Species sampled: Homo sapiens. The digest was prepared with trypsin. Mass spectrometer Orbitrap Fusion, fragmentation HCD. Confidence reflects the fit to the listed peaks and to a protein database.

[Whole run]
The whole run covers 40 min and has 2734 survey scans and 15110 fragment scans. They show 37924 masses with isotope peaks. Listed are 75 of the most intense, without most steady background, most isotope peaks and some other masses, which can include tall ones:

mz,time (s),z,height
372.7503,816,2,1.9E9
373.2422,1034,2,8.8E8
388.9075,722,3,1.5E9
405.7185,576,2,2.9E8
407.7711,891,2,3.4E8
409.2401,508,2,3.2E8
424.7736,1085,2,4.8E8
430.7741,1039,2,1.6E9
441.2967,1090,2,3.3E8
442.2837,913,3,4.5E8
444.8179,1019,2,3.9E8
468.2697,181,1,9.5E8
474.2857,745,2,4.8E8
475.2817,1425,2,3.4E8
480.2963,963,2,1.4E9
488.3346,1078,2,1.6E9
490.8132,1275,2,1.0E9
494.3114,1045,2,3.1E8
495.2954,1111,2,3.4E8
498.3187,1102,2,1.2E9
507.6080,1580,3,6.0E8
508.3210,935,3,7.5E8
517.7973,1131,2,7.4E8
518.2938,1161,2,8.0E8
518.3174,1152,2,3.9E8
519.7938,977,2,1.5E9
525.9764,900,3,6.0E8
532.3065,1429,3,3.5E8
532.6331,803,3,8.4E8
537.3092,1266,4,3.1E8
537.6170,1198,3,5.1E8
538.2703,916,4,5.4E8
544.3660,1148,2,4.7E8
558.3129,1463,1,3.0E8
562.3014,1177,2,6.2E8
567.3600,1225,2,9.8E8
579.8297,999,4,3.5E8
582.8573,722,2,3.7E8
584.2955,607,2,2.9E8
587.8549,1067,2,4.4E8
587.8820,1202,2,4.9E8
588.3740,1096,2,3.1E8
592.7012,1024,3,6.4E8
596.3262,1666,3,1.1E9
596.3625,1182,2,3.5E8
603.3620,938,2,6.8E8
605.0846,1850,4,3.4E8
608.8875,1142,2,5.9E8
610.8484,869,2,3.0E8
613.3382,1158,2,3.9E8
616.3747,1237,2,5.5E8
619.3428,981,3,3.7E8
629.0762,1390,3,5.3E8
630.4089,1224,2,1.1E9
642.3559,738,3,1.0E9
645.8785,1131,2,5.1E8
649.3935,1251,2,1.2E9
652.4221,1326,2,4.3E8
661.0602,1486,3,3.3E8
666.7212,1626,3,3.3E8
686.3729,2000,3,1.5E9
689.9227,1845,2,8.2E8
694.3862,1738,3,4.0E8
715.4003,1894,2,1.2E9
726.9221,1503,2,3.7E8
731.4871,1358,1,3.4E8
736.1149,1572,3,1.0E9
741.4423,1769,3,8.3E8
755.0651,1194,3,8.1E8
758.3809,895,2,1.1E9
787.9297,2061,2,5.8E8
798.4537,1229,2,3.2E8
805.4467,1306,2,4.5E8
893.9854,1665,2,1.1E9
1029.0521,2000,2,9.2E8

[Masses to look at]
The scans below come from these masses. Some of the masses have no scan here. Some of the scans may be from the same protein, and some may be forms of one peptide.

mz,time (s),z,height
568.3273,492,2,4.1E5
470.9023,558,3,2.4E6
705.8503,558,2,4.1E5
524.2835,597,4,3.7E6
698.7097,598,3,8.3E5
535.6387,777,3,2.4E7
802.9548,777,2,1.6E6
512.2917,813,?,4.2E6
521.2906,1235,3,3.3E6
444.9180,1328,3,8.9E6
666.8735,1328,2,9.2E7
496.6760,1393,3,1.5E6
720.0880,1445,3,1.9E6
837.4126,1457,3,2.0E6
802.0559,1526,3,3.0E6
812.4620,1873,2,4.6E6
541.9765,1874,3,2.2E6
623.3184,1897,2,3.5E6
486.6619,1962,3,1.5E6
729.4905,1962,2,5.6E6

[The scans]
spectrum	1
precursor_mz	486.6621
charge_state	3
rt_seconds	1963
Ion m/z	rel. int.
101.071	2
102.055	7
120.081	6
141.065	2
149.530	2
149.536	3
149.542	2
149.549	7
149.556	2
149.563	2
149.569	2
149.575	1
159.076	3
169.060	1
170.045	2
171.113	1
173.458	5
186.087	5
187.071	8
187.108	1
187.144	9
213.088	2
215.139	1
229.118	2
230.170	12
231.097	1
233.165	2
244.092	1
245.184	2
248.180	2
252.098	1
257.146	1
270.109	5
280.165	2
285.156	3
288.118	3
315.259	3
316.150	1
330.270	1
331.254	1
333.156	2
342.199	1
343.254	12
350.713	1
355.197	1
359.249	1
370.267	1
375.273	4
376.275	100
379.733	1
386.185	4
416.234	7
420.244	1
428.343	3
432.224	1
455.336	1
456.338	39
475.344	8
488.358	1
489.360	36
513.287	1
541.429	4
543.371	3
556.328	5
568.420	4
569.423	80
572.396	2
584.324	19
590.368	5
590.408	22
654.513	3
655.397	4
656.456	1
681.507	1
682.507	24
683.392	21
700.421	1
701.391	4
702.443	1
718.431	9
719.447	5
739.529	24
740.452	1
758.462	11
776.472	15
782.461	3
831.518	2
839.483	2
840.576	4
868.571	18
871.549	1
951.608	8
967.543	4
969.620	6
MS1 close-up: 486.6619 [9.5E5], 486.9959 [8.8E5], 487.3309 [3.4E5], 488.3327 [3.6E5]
Matched peaks:
376.28	y_1
489.36	y_2
245.18	y_2²⁺
590.41	y_3
719.45	y_4
776.47	y_5
343.25	b_1
456.34	b_2
569.42	b_3
682.51	b_4
739.53	b_5
868.57	b_6
969.62	b_7
359.25	y_1-NH3
572.40	y_3-H2O
758.46	y_5-H2O
379.73	y_5-H2O²⁺
871.55	y_6-H2O
951.61	b_7-H2O
315.26	a_1
428.34	a_2
541.43	a_3
654.51	a_4
840.58	a_6
159.08	int GE-CO
169.06	int GE-H2O
171.11	int IG
187.07	int GE
187.14	int TI-CO
213.09	int ET-H2O
215.14	int TI
231.10	int ET
270.11	int GET-H2O
288.12	int GET
102.06	immonium E
230.17	tag ion
Rank 1: [TMT6plex]-LILIGETIK[TMT6plex]
Reliability: almost certain
Alternative assignments: none found
Source protein: Prostaglandin G/H synthase 1 (PTGS1, P23219) (or a close relative)

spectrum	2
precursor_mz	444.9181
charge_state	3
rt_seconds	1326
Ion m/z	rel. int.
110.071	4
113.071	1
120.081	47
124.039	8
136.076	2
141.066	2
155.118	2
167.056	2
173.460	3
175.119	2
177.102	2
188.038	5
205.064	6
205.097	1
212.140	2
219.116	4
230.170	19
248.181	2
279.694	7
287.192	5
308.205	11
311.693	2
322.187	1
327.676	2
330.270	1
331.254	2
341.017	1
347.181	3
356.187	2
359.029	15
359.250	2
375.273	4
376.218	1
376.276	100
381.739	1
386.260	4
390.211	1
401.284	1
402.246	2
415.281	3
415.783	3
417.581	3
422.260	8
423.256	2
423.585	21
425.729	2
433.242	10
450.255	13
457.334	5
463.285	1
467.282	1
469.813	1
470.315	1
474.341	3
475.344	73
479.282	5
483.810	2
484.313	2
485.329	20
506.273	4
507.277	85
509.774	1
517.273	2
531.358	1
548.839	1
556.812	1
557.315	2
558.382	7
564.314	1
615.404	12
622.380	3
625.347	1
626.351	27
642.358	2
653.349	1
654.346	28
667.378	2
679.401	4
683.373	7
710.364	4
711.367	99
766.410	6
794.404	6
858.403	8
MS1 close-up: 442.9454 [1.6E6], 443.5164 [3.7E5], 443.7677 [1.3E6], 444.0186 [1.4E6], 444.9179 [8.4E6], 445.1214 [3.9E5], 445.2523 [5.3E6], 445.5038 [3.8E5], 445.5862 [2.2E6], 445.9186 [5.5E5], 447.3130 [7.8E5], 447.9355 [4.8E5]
Matched peaks:
376.28	y_1
475.34	y_2
622.38	y_3
311.69	y_3²⁺
679.40	y_4
287.19	b_1
450.26	b_2
507.28	b_3
654.35	b_4
711.37	b_5
858.40	b_6
359.25	y_1-NH3
457.33	y_2-H2O
558.38	y_3-CH4SO
279.69	y_3-CH4SO²⁺
615.40	y_4-CH4SO
794.40	b_6-CH4SO
422.26	a_2
479.28	a_3
626.35	a_4
683.37	a_5
423.59	parent-CH4SO³⁺
177.10	int GF-CO
205.06	int GM[Oxidation]
205.10	int GF
120.08	immonium F
136.08	immonium Y
230.17	tag ion
Rank 1: [TMT6plex]-GYGFGM[Oxidation]VK[TMT6plex]
Reliability: almost certain
Alternative assignments: none found
Source protein: Non-selective voltage-gated ion channel VDAC3 (VDAC3, Q9Y277)

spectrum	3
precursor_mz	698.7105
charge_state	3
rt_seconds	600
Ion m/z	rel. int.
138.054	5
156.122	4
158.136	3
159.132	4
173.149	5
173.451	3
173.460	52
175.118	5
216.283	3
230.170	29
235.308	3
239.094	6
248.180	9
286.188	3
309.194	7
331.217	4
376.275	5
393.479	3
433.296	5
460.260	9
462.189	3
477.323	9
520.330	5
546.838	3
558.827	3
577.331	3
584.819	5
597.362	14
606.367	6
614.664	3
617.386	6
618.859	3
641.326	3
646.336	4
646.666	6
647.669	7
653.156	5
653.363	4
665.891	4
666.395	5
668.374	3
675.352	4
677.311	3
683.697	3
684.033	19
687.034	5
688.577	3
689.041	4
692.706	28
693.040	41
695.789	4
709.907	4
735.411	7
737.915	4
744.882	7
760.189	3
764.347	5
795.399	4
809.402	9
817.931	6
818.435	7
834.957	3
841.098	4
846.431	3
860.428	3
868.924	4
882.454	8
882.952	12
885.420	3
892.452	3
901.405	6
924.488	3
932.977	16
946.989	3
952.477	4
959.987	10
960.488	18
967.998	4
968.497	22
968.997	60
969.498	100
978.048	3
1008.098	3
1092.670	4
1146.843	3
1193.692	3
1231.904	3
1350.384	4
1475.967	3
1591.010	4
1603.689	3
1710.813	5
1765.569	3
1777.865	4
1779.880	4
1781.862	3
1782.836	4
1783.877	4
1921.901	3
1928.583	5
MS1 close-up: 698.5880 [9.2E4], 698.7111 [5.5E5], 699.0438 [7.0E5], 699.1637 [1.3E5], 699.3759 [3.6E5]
Matched peaks:
376.28	y_1
477.32	y_2
606.37	y_3
735.41	y_4
1092.67	y_5
546.84	y_5²⁺
597.36	y_6²⁺
665.89	y_7²⁺
737.92	y_9²⁺
817.93	y_10²⁺
882.45	y_11²⁺
331.22	b_1
460.26	b_2
677.31	b_4
764.35	b_5
901.41	b_6
744.88	b_9²⁺
809.40	b_10²⁺
692.71	parent-H2O³⁺
693.04	parent-NH3³⁺
230.17	tag ion
666.40	y_7²⁺ M+1
818.44	y_10²⁺ M+1
882.95	y_11²⁺ M+1
Rank 1: [TMT6plex]-TEC[Carbamidomethyl]GSHTK[TMT6plex]EETK[TMT6plex]
Reliability: almost certain
Alternative assignments: none found
Source protein: Inactive serine protease 54 (PRSS54, Q6PEW0)

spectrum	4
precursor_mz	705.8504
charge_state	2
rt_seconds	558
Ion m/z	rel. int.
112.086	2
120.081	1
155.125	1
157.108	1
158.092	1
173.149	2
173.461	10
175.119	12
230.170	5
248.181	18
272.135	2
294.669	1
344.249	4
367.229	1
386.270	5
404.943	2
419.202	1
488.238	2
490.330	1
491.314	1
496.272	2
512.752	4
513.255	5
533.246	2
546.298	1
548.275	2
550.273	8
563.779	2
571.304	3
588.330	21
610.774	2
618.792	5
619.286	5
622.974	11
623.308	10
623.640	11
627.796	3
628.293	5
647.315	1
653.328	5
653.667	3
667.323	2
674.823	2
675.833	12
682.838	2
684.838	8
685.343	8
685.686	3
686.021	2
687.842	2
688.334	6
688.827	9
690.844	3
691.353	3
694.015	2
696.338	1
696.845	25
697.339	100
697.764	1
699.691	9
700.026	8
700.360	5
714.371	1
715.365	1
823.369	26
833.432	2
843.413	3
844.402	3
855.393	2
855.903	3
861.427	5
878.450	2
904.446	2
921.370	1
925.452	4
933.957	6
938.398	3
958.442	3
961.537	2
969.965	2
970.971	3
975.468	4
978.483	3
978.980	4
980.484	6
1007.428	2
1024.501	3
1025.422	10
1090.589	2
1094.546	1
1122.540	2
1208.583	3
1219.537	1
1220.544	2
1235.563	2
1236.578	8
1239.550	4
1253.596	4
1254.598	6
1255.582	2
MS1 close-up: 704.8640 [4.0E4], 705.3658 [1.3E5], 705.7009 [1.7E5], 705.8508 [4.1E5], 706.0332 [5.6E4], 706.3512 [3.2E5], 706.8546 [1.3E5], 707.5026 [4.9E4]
Matched peaks:
175.12	y_1
550.27	y_4
823.37	y_7
938.40	y_8
1025.42	y_9
386.27	b_1
588.33	b_3
861.43	b_6
975.47	b_7
488.24	b_7²⁺
1122.54	b_8
1236.58	b_9
618.79	b_9²⁺
157.11	y_1-H2O
158.09	y_1-NH3
272.14	y_2-NH3
419.20	y_3-NH3
533.25	y_4-NH3
921.37	y_8-NH3
1007.43	y_9-H2O
571.30	b_3-NH3
714.37	b_5-H2O
715.37	b_5-NH3
843.41	b_6-H2O
844.40	b_6-NH3
958.44	b_7-NH3
833.43	a_6
1094.55	a_8
1208.58	a_9
696.85	parent-H2O²⁺
697.34	parent-NH3²⁺
112.09	immonium R-NH3
120.08	immonium F
230.17	tag ion
Rank 1: [TMT6plex]-RSDGSENFNR
Reliability: almost certain
Alternative assignments: none found
Source protein: Fibrinogen-like protein 1 (FGL1, Q08830)

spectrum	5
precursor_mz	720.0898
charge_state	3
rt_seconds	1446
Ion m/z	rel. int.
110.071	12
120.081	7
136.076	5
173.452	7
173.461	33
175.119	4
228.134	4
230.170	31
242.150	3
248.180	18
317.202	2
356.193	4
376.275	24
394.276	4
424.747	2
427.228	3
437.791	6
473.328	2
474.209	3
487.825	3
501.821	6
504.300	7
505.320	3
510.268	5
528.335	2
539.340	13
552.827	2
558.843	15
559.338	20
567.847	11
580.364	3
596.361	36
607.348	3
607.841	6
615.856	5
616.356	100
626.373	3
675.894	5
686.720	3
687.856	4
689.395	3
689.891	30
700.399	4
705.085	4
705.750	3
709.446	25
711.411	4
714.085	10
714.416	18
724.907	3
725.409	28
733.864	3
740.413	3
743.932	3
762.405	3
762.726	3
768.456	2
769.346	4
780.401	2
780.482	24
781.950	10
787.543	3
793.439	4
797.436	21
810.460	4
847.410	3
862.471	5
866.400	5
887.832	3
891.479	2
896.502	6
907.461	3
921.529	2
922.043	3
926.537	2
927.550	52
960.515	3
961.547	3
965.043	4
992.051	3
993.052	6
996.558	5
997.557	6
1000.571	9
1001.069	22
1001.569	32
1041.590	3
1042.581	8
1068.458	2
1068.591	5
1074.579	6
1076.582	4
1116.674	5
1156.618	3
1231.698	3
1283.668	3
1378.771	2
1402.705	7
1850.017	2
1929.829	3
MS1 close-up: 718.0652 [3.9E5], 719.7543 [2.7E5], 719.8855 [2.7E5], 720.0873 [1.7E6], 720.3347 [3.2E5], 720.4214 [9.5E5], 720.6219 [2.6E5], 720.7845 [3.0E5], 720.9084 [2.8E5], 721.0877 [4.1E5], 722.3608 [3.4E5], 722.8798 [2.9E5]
Matched peaks:
376.28	y_1
539.34	y_2
596.36	y_3
709.45	y_4
780.48	y_5
927.55	y_6
1042.58	y_7
1156.62	y_8
921.53	y_12²⁺
317.20	b_1
787.54	b_3
394.28	b_3²⁺
437.79	b_4²⁺
501.82	b_5²⁺
1116.67	b_6
558.84	b_6²⁺
1231.70	b_7
616.36	b_7²⁺
1378.77	b_8
689.89	b_8²⁺
725.41	b_9²⁺
781.95	b_10²⁺
810.46	b_11²⁺
607.35	b_7-H2O²⁺
607.84	b_7-NH3²⁺
714.09	parent-H2O³⁺
714.42	parent-NH3³⁺
242.15	int ALG
120.08	immonium F
136.08	immonium Y
230.17	tag ion
Rank 1: [TMT6plex]-SK[TMT6plex]LSQNN[Deamidated]FALGYK[TMT6plex]
Reliability: almost certain
Alternative assignments: none found
Source protein: Non-selective voltage-gated ion channel VDAC3 (VDAC3, Q9Y277)

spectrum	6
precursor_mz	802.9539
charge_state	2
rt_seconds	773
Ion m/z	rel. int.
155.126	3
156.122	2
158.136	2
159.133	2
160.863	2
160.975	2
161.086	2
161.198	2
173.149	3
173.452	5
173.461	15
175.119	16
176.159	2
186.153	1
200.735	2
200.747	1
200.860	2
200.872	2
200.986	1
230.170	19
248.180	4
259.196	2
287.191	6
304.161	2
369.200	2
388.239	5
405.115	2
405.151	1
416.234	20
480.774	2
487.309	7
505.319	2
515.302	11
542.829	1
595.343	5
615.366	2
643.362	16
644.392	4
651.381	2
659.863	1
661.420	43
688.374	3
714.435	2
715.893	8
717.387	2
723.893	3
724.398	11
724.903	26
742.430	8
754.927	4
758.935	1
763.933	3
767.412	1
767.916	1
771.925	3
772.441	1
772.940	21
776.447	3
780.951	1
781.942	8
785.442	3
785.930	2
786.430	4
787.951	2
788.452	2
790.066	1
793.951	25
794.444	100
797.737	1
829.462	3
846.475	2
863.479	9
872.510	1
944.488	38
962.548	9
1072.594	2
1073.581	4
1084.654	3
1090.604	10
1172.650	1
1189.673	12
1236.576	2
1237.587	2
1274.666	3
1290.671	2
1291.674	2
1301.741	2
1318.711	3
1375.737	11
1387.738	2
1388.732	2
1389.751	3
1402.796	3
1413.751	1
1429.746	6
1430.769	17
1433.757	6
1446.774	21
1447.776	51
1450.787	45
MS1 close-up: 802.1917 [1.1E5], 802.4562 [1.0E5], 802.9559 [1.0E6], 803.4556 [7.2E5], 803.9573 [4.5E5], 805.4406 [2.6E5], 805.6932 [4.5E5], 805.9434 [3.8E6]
Matched peaks:
175.12	y_1
304.16	y_2
661.42	y_3
776.45	y_4
863.48	y_5
962.55	y_6
1090.60	y_7
1189.67	y_8
595.34	y_8²⁺
1318.71	y_9
659.86	y_9²⁺
287.19	b_1
416.23	b_2
515.30	b_3
643.36	b_4
742.43	b_5
829.46	b_6
944.49	b_7
1301.74	b_8
651.38	b_8²⁺
715.89	b_9²⁺
644.39	y_3-NH3
1072.59	y_7-H2O
1073.58	y_7-NH3
1172.65	y_8-NH3
1413.75	b_9-NH3
259.20	a_1
388.24	a_2
487.31	a_3
615.37	a_4
714.44	a_5
793.95	parent-H2O²⁺
794.44	parent-NH3²⁺
230.17	tag ion
Rank 1: [TMT6plex]-GEVQVSDK[TMT6plex]ER
Reliability: almost certain
Alternative assignments: none found
Source protein: Ribosome maturation protein SBDS (SBDS, Q9Y3A5)

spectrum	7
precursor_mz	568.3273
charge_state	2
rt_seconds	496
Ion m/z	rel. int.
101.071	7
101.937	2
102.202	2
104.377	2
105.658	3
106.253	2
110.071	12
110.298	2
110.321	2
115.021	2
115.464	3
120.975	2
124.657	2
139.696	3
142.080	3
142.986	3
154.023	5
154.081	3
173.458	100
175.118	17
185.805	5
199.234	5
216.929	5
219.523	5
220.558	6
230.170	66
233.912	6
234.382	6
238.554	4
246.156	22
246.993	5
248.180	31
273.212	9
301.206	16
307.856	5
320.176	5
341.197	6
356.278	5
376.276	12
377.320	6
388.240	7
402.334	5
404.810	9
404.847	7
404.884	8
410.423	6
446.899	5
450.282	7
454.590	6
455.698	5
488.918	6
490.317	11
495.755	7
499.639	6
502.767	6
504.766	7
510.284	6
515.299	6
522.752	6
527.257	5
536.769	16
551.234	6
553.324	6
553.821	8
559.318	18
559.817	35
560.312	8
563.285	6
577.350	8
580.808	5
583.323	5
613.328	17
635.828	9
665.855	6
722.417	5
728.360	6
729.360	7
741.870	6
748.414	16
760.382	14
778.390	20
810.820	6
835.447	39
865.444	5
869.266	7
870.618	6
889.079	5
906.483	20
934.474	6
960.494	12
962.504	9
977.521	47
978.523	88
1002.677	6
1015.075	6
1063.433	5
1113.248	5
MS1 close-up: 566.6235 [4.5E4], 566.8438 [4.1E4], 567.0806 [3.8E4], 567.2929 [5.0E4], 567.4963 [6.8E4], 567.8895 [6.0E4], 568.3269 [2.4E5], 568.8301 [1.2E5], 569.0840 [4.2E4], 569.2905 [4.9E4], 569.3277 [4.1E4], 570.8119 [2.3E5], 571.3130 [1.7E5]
Matched peaks:
376.28	y_1
490.32	y_2
577.35	y_3
748.41	y_5
835.45	y_6
301.21	b_1
388.24	b_2
760.38	b_6
273.21	a_1
559.32	parent-H2O²⁺
559.82	parent-NH3²⁺
230.17	tag ion
Rank 1: [TMT6plex]-ASGNSNK[TMT6plex]
Reliability: about even
Alternative assignments: none found
Source protein: Neurotrypsin (PRSS12, P56730), if the peptide is right

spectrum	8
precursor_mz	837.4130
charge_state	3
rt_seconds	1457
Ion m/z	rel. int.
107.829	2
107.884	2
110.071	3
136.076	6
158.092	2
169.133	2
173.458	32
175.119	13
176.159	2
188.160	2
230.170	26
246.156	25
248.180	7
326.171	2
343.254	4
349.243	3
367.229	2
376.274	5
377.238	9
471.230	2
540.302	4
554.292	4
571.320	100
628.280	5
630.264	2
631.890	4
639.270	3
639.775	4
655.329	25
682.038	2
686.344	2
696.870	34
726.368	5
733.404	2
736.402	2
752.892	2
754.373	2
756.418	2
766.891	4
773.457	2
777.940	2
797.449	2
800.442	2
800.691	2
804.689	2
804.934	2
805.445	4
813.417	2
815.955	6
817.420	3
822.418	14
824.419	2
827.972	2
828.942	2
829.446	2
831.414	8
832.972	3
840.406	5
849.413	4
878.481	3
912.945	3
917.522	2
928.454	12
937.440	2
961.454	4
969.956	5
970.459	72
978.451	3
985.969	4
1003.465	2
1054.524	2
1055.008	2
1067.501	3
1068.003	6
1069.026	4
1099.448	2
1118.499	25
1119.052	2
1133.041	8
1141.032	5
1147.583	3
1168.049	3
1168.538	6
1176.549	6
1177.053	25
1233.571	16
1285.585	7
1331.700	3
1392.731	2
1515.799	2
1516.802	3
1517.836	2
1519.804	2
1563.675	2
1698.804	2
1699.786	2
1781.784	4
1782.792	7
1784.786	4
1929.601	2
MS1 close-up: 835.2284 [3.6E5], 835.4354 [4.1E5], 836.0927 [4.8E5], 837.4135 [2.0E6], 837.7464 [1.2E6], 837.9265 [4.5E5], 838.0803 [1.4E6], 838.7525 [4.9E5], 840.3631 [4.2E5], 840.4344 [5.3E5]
Matched peaks:
175.12	y_1
246.16	y_2
571.32	y_5
686.34	y_6
849.41	y_7
978.45	y_8
1392.73	y_10
696.87	y_10²⁺
928.45	y_14²⁺
985.97	y_15²⁺
1067.50	y_16²⁺
377.24	b_1
540.30	b_2
655.33	b_3
726.37	b_4
840.41	b_5
1003.47	b_6
1118.50	b_7
766.89	b_9²⁺
831.41	b_10²⁺
912.95	b_11²⁺
970.46	b_12²⁺
1133.04	b_15²⁺
158.09	y_1-NH3
554.29	y_5-NH3
961.45	b_12-H2O²⁺
349.24	a_1
326.17	int PVE
136.08	immonium Y
230.17	tag ion
1068.00	y_16²⁺ M+1
Rank 1: [TMT6plex]-FYDANYDGK[TMT6plex]EYDPVEAR
Reliability: almost certain
Alternative assignments: none found
Source protein: Microtubule-associated protein RP/EB family member 2 (MAPRE2, Q15555)

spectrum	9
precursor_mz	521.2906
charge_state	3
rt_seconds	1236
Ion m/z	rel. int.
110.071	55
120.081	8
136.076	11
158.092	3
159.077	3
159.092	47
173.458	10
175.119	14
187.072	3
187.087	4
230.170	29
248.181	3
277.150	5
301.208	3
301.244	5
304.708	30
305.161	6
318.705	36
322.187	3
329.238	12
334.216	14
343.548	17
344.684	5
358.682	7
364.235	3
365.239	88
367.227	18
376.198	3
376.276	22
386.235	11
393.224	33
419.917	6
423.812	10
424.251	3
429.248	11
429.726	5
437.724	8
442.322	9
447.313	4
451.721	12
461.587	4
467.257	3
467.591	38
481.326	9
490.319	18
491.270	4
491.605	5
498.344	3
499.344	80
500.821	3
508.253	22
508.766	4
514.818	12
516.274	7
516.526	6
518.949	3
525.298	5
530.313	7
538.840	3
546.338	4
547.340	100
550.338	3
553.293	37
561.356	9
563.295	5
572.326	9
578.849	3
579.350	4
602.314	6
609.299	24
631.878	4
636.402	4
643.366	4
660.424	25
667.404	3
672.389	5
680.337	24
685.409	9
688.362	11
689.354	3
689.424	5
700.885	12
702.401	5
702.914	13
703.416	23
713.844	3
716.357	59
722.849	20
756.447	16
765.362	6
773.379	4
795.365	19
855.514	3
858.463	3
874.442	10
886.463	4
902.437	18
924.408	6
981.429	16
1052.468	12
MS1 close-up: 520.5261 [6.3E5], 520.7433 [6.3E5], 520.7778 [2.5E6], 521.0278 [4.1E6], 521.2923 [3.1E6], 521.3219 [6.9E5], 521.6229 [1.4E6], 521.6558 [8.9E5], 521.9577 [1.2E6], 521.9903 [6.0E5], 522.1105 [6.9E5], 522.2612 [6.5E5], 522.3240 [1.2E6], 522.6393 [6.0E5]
Matched peaks:
376.28	y_1
490.32	y_2
547.34	y_3
660.42	y_4
367.23	b_1
424.25	b_2
553.29	b_3
277.15	b_3²⁺
716.36	b_4
358.68	b_4²⁺
902.44	b_5
451.72	b_5²⁺
530.31	y_3-NH3
525.30	a_3
688.36	a_4
874.44	a_5
110.07	immonium H
136.08	immonium Y
159.09	immonium W
230.17	tag ion
Rank 1: [TMT6plex]-HGEYWLGNK[TMT6plex]
Reliability: almost certain
Alternative assignments: none found
Source protein: Fibrinogen-like protein 1 (FGL1, Q08830)

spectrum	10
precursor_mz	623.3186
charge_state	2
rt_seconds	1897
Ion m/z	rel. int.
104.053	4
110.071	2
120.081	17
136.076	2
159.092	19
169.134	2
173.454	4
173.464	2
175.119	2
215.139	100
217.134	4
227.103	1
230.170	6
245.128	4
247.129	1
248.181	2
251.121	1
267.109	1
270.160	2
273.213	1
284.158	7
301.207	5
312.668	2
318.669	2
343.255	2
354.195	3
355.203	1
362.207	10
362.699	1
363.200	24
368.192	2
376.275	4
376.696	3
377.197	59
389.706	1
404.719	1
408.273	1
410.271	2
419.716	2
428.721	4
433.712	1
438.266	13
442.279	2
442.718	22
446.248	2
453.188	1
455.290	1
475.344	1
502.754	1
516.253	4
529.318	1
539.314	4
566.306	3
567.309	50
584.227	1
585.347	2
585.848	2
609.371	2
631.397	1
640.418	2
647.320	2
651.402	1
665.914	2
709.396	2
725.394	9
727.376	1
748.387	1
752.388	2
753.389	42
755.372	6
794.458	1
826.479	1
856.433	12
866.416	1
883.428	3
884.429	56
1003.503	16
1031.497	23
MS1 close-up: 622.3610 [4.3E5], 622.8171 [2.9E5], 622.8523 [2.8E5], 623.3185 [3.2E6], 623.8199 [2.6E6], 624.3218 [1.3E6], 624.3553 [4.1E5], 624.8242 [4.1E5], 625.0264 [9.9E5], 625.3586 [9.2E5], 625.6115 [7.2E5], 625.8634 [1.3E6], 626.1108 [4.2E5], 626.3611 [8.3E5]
Matched peaks:
215.14	y_2
362.21	y_3
301.21	b_1
438.27	b_2
567.31	b_3
753.39	b_4
377.20	b_4²⁺
884.43	b_5
442.72	b_5²⁺
1031.50	b_6
516.25	b_6²⁺
368.19	b_4-H2O²⁺
866.42	b_5-H2O
433.71	b_5-H2O²⁺
273.21	a_1
410.27	a_2
539.31	a_3
725.39	a_4
856.43	a_5
1003.50	a_6
217.13	int FP-CO
245.13	int FP
267.11	int HE
453.19	int HEW
584.23	int HEWM
104.05	immonium M
110.07	immonium H
120.08	immonium F
159.09	immonium W
230.17	tag ion
Rank 1: [TMT6plex]-AHEWMFPV
Reliability: almost certain
Alternative assignments: none found
Source protein: Branched-chain-amino-acid aminotransferase, mitochondrial (BCAT2, O15382)

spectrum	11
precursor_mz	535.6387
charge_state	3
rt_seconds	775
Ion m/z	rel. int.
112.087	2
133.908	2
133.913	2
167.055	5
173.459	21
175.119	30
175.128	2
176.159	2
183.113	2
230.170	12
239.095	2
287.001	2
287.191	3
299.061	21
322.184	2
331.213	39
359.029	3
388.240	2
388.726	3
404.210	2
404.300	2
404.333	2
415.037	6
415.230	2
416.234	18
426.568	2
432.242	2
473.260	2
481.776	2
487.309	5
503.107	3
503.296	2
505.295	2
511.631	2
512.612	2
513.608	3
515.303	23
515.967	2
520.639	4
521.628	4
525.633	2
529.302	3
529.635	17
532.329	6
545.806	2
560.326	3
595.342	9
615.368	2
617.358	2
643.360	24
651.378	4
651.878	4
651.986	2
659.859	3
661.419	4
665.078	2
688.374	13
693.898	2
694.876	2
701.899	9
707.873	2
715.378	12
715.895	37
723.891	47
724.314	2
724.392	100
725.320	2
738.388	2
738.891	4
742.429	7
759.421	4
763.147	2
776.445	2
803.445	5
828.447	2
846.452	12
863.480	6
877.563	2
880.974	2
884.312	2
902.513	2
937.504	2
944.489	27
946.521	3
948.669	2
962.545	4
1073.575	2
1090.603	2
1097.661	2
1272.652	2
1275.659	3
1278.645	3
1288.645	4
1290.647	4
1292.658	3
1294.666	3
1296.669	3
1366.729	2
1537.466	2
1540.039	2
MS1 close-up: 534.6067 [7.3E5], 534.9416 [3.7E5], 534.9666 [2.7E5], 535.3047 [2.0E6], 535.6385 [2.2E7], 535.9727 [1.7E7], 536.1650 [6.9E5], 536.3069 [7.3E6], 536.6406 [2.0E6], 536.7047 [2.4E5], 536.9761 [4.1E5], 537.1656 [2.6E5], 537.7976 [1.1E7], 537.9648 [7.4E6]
Same neutral mass as scan 6, in a different charge state and at about the same time. Recurring here: scan 6's y_1, y_3, y_4, y_5, y_6, y_7, y_8²⁺ and y_9²⁺.
Matched peaks:
175.12	y_1
661.42	y_3
331.21	y_3²⁺
776.45	y_4
388.73	y_4²⁺
863.48	y_5
432.24	y_5²⁺
962.55	y_6
481.78	y_6²⁺
1090.60	y_7
545.81	y_7²⁺
595.34	y_8²⁺
659.86	y_9²⁺
287.19	b_1
416.23	b_2
515.30	b_3
643.36	b_4
742.43	b_5
944.49	b_7
651.38	b_8²⁺
715.90	b_9²⁺
759.42	y_4-NH3
846.45	y_5-NH3
473.26	y_6-NH3²⁺
1073.58	y_7-NH3
388.24	a_2
487.31	a_3
615.37	a_4
529.64	parent-H2O³⁺
560.33	int SDK[TMT6plex]
112.09	immonium R-NH3
230.17	tag ion
651.88	b_8²⁺ M+1
Rank 1: [TMT6plex]-GEVQVSDK[TMT6plex]ER
Reliability: almost certain
Alternative assignments: none found
Source protein: Ribosome maturation protein SBDS (SBDS, Q9Y3A5)

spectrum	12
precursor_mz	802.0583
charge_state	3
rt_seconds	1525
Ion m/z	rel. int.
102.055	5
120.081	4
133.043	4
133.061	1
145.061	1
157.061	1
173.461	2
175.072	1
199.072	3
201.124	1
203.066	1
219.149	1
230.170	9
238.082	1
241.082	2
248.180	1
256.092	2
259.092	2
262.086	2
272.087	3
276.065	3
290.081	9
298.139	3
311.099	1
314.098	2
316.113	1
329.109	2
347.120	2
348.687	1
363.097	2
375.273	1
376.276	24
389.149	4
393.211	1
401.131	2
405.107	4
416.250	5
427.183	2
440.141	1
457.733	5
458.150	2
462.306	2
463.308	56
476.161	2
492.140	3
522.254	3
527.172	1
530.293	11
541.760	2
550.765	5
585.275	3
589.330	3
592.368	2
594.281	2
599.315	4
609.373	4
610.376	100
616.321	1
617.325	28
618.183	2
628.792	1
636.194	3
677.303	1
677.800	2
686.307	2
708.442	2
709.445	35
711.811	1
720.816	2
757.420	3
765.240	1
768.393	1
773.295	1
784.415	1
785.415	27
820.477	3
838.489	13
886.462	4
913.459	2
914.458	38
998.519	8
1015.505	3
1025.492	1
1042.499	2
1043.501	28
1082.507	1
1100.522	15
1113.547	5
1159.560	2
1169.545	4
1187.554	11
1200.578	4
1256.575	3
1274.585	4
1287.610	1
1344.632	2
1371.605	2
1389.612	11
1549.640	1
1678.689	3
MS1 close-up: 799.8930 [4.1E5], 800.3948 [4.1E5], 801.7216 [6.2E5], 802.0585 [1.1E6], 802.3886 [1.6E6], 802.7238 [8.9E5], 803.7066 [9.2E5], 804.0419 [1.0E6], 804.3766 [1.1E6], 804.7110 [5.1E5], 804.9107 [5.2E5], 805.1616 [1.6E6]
Matched peaks: -
Rank 1: no reliable match

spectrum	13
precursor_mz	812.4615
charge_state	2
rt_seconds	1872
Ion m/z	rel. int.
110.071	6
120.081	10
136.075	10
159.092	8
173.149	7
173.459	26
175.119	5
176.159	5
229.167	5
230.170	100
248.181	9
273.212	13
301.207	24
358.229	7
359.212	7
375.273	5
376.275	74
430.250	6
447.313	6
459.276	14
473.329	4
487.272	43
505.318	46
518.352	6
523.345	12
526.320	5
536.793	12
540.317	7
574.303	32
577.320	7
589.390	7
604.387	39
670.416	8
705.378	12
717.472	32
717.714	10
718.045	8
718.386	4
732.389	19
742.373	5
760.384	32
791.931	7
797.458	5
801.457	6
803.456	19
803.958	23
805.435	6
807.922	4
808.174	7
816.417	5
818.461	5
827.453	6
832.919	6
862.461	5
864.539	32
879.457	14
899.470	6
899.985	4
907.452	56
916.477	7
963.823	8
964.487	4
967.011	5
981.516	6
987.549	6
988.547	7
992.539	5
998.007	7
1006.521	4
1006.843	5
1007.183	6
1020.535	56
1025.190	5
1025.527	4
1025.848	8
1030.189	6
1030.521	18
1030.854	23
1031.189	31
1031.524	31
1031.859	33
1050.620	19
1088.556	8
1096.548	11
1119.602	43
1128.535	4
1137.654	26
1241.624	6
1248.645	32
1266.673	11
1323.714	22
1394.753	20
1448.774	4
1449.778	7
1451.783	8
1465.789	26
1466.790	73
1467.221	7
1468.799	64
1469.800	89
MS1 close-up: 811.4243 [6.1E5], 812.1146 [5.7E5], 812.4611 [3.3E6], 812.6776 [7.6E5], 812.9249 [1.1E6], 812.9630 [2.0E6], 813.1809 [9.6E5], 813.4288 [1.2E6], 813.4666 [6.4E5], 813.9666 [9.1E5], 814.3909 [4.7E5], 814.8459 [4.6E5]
Matched peaks:
376.28	y_1
505.32	y_2
604.39	y_3
717.47	y_4
864.54	y_5
1050.62	y_6
1137.65	y_7
1323.71	y_9
301.21	b_1
358.23	b_2
487.27	b_3
574.30	b_4
760.38	b_5
907.45	b_6
1020.54	b_7
1119.60	b_8
1248.65	b_9
742.37	b_5-H2O
273.21	a_1
459.28	a_3
732.39	a_5
879.46	a_6
992.54	a_7
803.46	parent-H2O²⁺
120.08	immonium F
159.09	immonium W
230.17	tag ion
803.96	parent-H2O²⁺ M+1
Rank 1: [TMT6plex]-AGESWFLVEK[TMT6plex]
Reliability: almost certain
Alternative assignments: none found
Source protein: Ubiquitin carboxyl-terminal hydrolase 11 (USP11, P51784)
Further peaks fit a co-eluting peptide: [TMT6plex]-EAFQIYDK[TMT6plex]EASGYVDRDMFFK[TMT6plex] (4+, m/z 812.42): b_2 430.25, y_2 523.35, b_3 577.32, y_3 670.42, b_4 705.38, y_4 801.46, b_5 818.46, y_5 916.48, b_7 1096.55

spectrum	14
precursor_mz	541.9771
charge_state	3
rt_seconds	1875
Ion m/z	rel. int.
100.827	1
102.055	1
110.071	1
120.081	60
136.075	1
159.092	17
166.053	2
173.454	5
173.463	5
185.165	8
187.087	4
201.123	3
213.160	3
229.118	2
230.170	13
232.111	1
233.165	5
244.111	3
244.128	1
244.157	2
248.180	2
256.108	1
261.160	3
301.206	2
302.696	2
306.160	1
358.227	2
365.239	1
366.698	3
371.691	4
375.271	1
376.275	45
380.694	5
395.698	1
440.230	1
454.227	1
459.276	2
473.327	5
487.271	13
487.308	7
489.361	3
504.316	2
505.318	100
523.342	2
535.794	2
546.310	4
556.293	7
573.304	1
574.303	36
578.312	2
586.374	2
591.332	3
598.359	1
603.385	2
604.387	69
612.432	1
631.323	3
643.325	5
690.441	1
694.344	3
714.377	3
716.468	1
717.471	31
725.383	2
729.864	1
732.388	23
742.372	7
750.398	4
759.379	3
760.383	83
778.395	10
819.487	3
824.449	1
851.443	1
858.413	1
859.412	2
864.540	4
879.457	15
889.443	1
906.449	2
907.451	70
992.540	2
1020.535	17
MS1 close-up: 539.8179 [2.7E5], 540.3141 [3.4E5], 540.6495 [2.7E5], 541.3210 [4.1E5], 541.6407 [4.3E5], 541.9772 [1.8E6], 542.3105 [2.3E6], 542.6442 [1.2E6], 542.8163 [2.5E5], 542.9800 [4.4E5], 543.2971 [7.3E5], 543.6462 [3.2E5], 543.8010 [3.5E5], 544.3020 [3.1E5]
Same neutral mass as scan 13, in a different charge state and at about the same time. Recurring here: scan 13's b_5, b_6, b_7, y_1, y_2, y_3, y_4 and y_5.
Matched peaks:
376.28	y_1
505.32	y_2
604.39	y_3
302.70	y_3²⁺
717.47	y_4
864.54	y_5
301.21	b_1
358.23	b_2
487.27	b_3
574.30	b_4
760.38	b_5
907.45	b_6
1020.54	b_7
487.31	y_2-H2O
244.16	y_2-H2O²⁺
586.37	y_3-H2O
556.29	b_4-H2O
742.37	b_5-H2O
889.44	b_6-H2O
459.28	a_3
546.31	a_4
732.39	a_5
879.46	a_6
992.54	a_7
185.17	int LV-CO
201.12	int VE-CO
213.16	int LV
229.12	int VE
233.17	int FL-CO
261.16	int FL
102.06	immonium E
120.08	immonium F
159.09	immonium W
230.17	tag ion
Rank 1: [TMT6plex]-AGESWFLVEK[TMT6plex]
Reliability: almost certain
Alternative assignments: none found
Source protein: Ubiquitin carboxyl-terminal hydrolase 11 (USP11, P51784)

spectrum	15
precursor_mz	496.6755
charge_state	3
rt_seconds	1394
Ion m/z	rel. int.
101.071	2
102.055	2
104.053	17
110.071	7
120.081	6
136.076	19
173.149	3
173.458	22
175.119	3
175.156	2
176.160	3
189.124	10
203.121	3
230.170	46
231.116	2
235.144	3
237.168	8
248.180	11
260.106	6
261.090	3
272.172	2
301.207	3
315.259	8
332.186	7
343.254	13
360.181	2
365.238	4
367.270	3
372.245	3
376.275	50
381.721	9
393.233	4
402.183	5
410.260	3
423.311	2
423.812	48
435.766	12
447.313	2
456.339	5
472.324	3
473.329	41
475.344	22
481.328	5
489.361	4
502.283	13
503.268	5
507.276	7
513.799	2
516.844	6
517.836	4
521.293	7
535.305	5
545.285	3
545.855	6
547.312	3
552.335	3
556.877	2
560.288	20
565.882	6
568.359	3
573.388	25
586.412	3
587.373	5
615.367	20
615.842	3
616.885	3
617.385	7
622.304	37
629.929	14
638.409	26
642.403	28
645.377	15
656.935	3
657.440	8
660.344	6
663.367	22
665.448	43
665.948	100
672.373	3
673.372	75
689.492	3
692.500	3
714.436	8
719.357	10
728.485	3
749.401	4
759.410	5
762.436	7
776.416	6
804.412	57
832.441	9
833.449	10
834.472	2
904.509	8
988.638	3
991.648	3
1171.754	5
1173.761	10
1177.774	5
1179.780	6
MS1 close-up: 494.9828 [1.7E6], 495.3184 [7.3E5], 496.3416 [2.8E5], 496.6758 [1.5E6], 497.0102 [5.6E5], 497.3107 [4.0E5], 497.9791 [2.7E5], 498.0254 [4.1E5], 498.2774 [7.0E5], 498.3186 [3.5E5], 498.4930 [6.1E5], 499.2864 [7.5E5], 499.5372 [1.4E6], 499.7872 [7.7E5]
Matched peaks:
376.28	y_1
367.27	y_2²⁺
423.81	y_3²⁺
481.33	y_4²⁺
516.84	y_5²⁺
573.39	y_6²⁺
343.25	b_1
456.34	b_2
642.40	b_4
556.88	b_6²⁺
472.32	y_4-H2O²⁺
315.26	a_1
230.17	tag ion
Rank 1: [TMT6plex]-LLADLK[TMT6plex]K[TMT6plex]
Reliability: about even
Alternative assignments: [TMT6plex]-IIADIK[TMT6plex]K[TMT6plex], about even
These differ only by I and L, which have the same mass.
Source protein: Melanoma inhibitory activity protein 2 (MIA2, Q96PC5) (or a close relative)

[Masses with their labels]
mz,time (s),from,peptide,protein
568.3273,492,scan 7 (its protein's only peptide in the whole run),[TMT6plex]-ASGNSNK[TMT6plex] (only a guess),"PRSS12, if the peptide is right (rests on one peptide)"
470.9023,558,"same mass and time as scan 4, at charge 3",[TMT6plex]-RSDGSENFNR,FGL1
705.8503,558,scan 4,[TMT6plex]-RSDGSENFNR,FGL1
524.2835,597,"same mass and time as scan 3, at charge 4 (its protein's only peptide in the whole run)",[TMT6plex]-TEC[Carbamidomethyl]GSHTK[TMT6plex]EETK[TMT6plex],PRSS54 (rests on one peptide)
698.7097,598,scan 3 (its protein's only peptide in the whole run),[TMT6plex]-TEC[Carbamidomethyl]GSHTK[TMT6plex]EETK[TMT6plex],PRSS54 (rests on one peptide)
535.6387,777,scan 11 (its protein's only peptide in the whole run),[TMT6plex]-GEVQVSDK[TMT6plex]ER,SBDS (rests on one peptide)
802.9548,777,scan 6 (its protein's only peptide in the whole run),[TMT6plex]-GEVQVSDK[TMT6plex]ER,SBDS (rests on one peptide)
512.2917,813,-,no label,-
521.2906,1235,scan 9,[TMT6plex]-HGEYWLGNK[TMT6plex],FGL1
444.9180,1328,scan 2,[TMT6plex]-GYGFGM[Oxidation]VK[TMT6plex],VDAC3
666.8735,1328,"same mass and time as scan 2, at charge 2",[TMT6plex]-GYGFGM[Oxidation]VK[TMT6plex],VDAC3
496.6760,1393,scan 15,[TMT6plex]-LLADLK[TMT6plex]K[TMT6plex] (I or L uncertain),MIA2 (or a close relative)
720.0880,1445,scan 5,[TMT6plex]-SK[TMT6plex]LSQNN[Deamidated]FALGYK[TMT6plex],VDAC3
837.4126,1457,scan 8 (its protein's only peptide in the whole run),[TMT6plex]-FYDANYDGK[TMT6plex]EYDPVEAR,MAPRE2 (rests on one peptide)
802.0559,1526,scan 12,no label,-
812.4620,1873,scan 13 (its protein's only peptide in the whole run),[TMT6plex]-AGESWFLVEK[TMT6plex],USP11 (rests on one peptide)
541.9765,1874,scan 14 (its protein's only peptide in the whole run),[TMT6plex]-AGESWFLVEK[TMT6plex],USP11 (rests on one peptide)
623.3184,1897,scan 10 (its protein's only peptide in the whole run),[TMT6plex]-AHEWMFPV,BCAT2 (rests on one peptide)
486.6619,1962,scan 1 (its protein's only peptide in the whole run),[TMT6plex]-LILIGETIK[TMT6plex],PTGS1 (or a close relative) (rests on one peptide)
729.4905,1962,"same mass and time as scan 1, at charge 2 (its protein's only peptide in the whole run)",[TMT6plex]-LILIGETIK[TMT6plex],PTGS1 (or a close relative) (rests on one peptide)

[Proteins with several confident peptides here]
- Scans 2 and 5: 2 peptides of Non-selective voltage-gated ion channel VDAC3 (VDAC3, Q9Y277). These scans cover residues 21-28 and 162-174 of its 283 residues.
- Scans 4 and 9: 2 peptides of Fibrinogen-like protein 1 (FGL1, Q08830). These scans cover residues 126-135 and 151-159 of its 312 residues.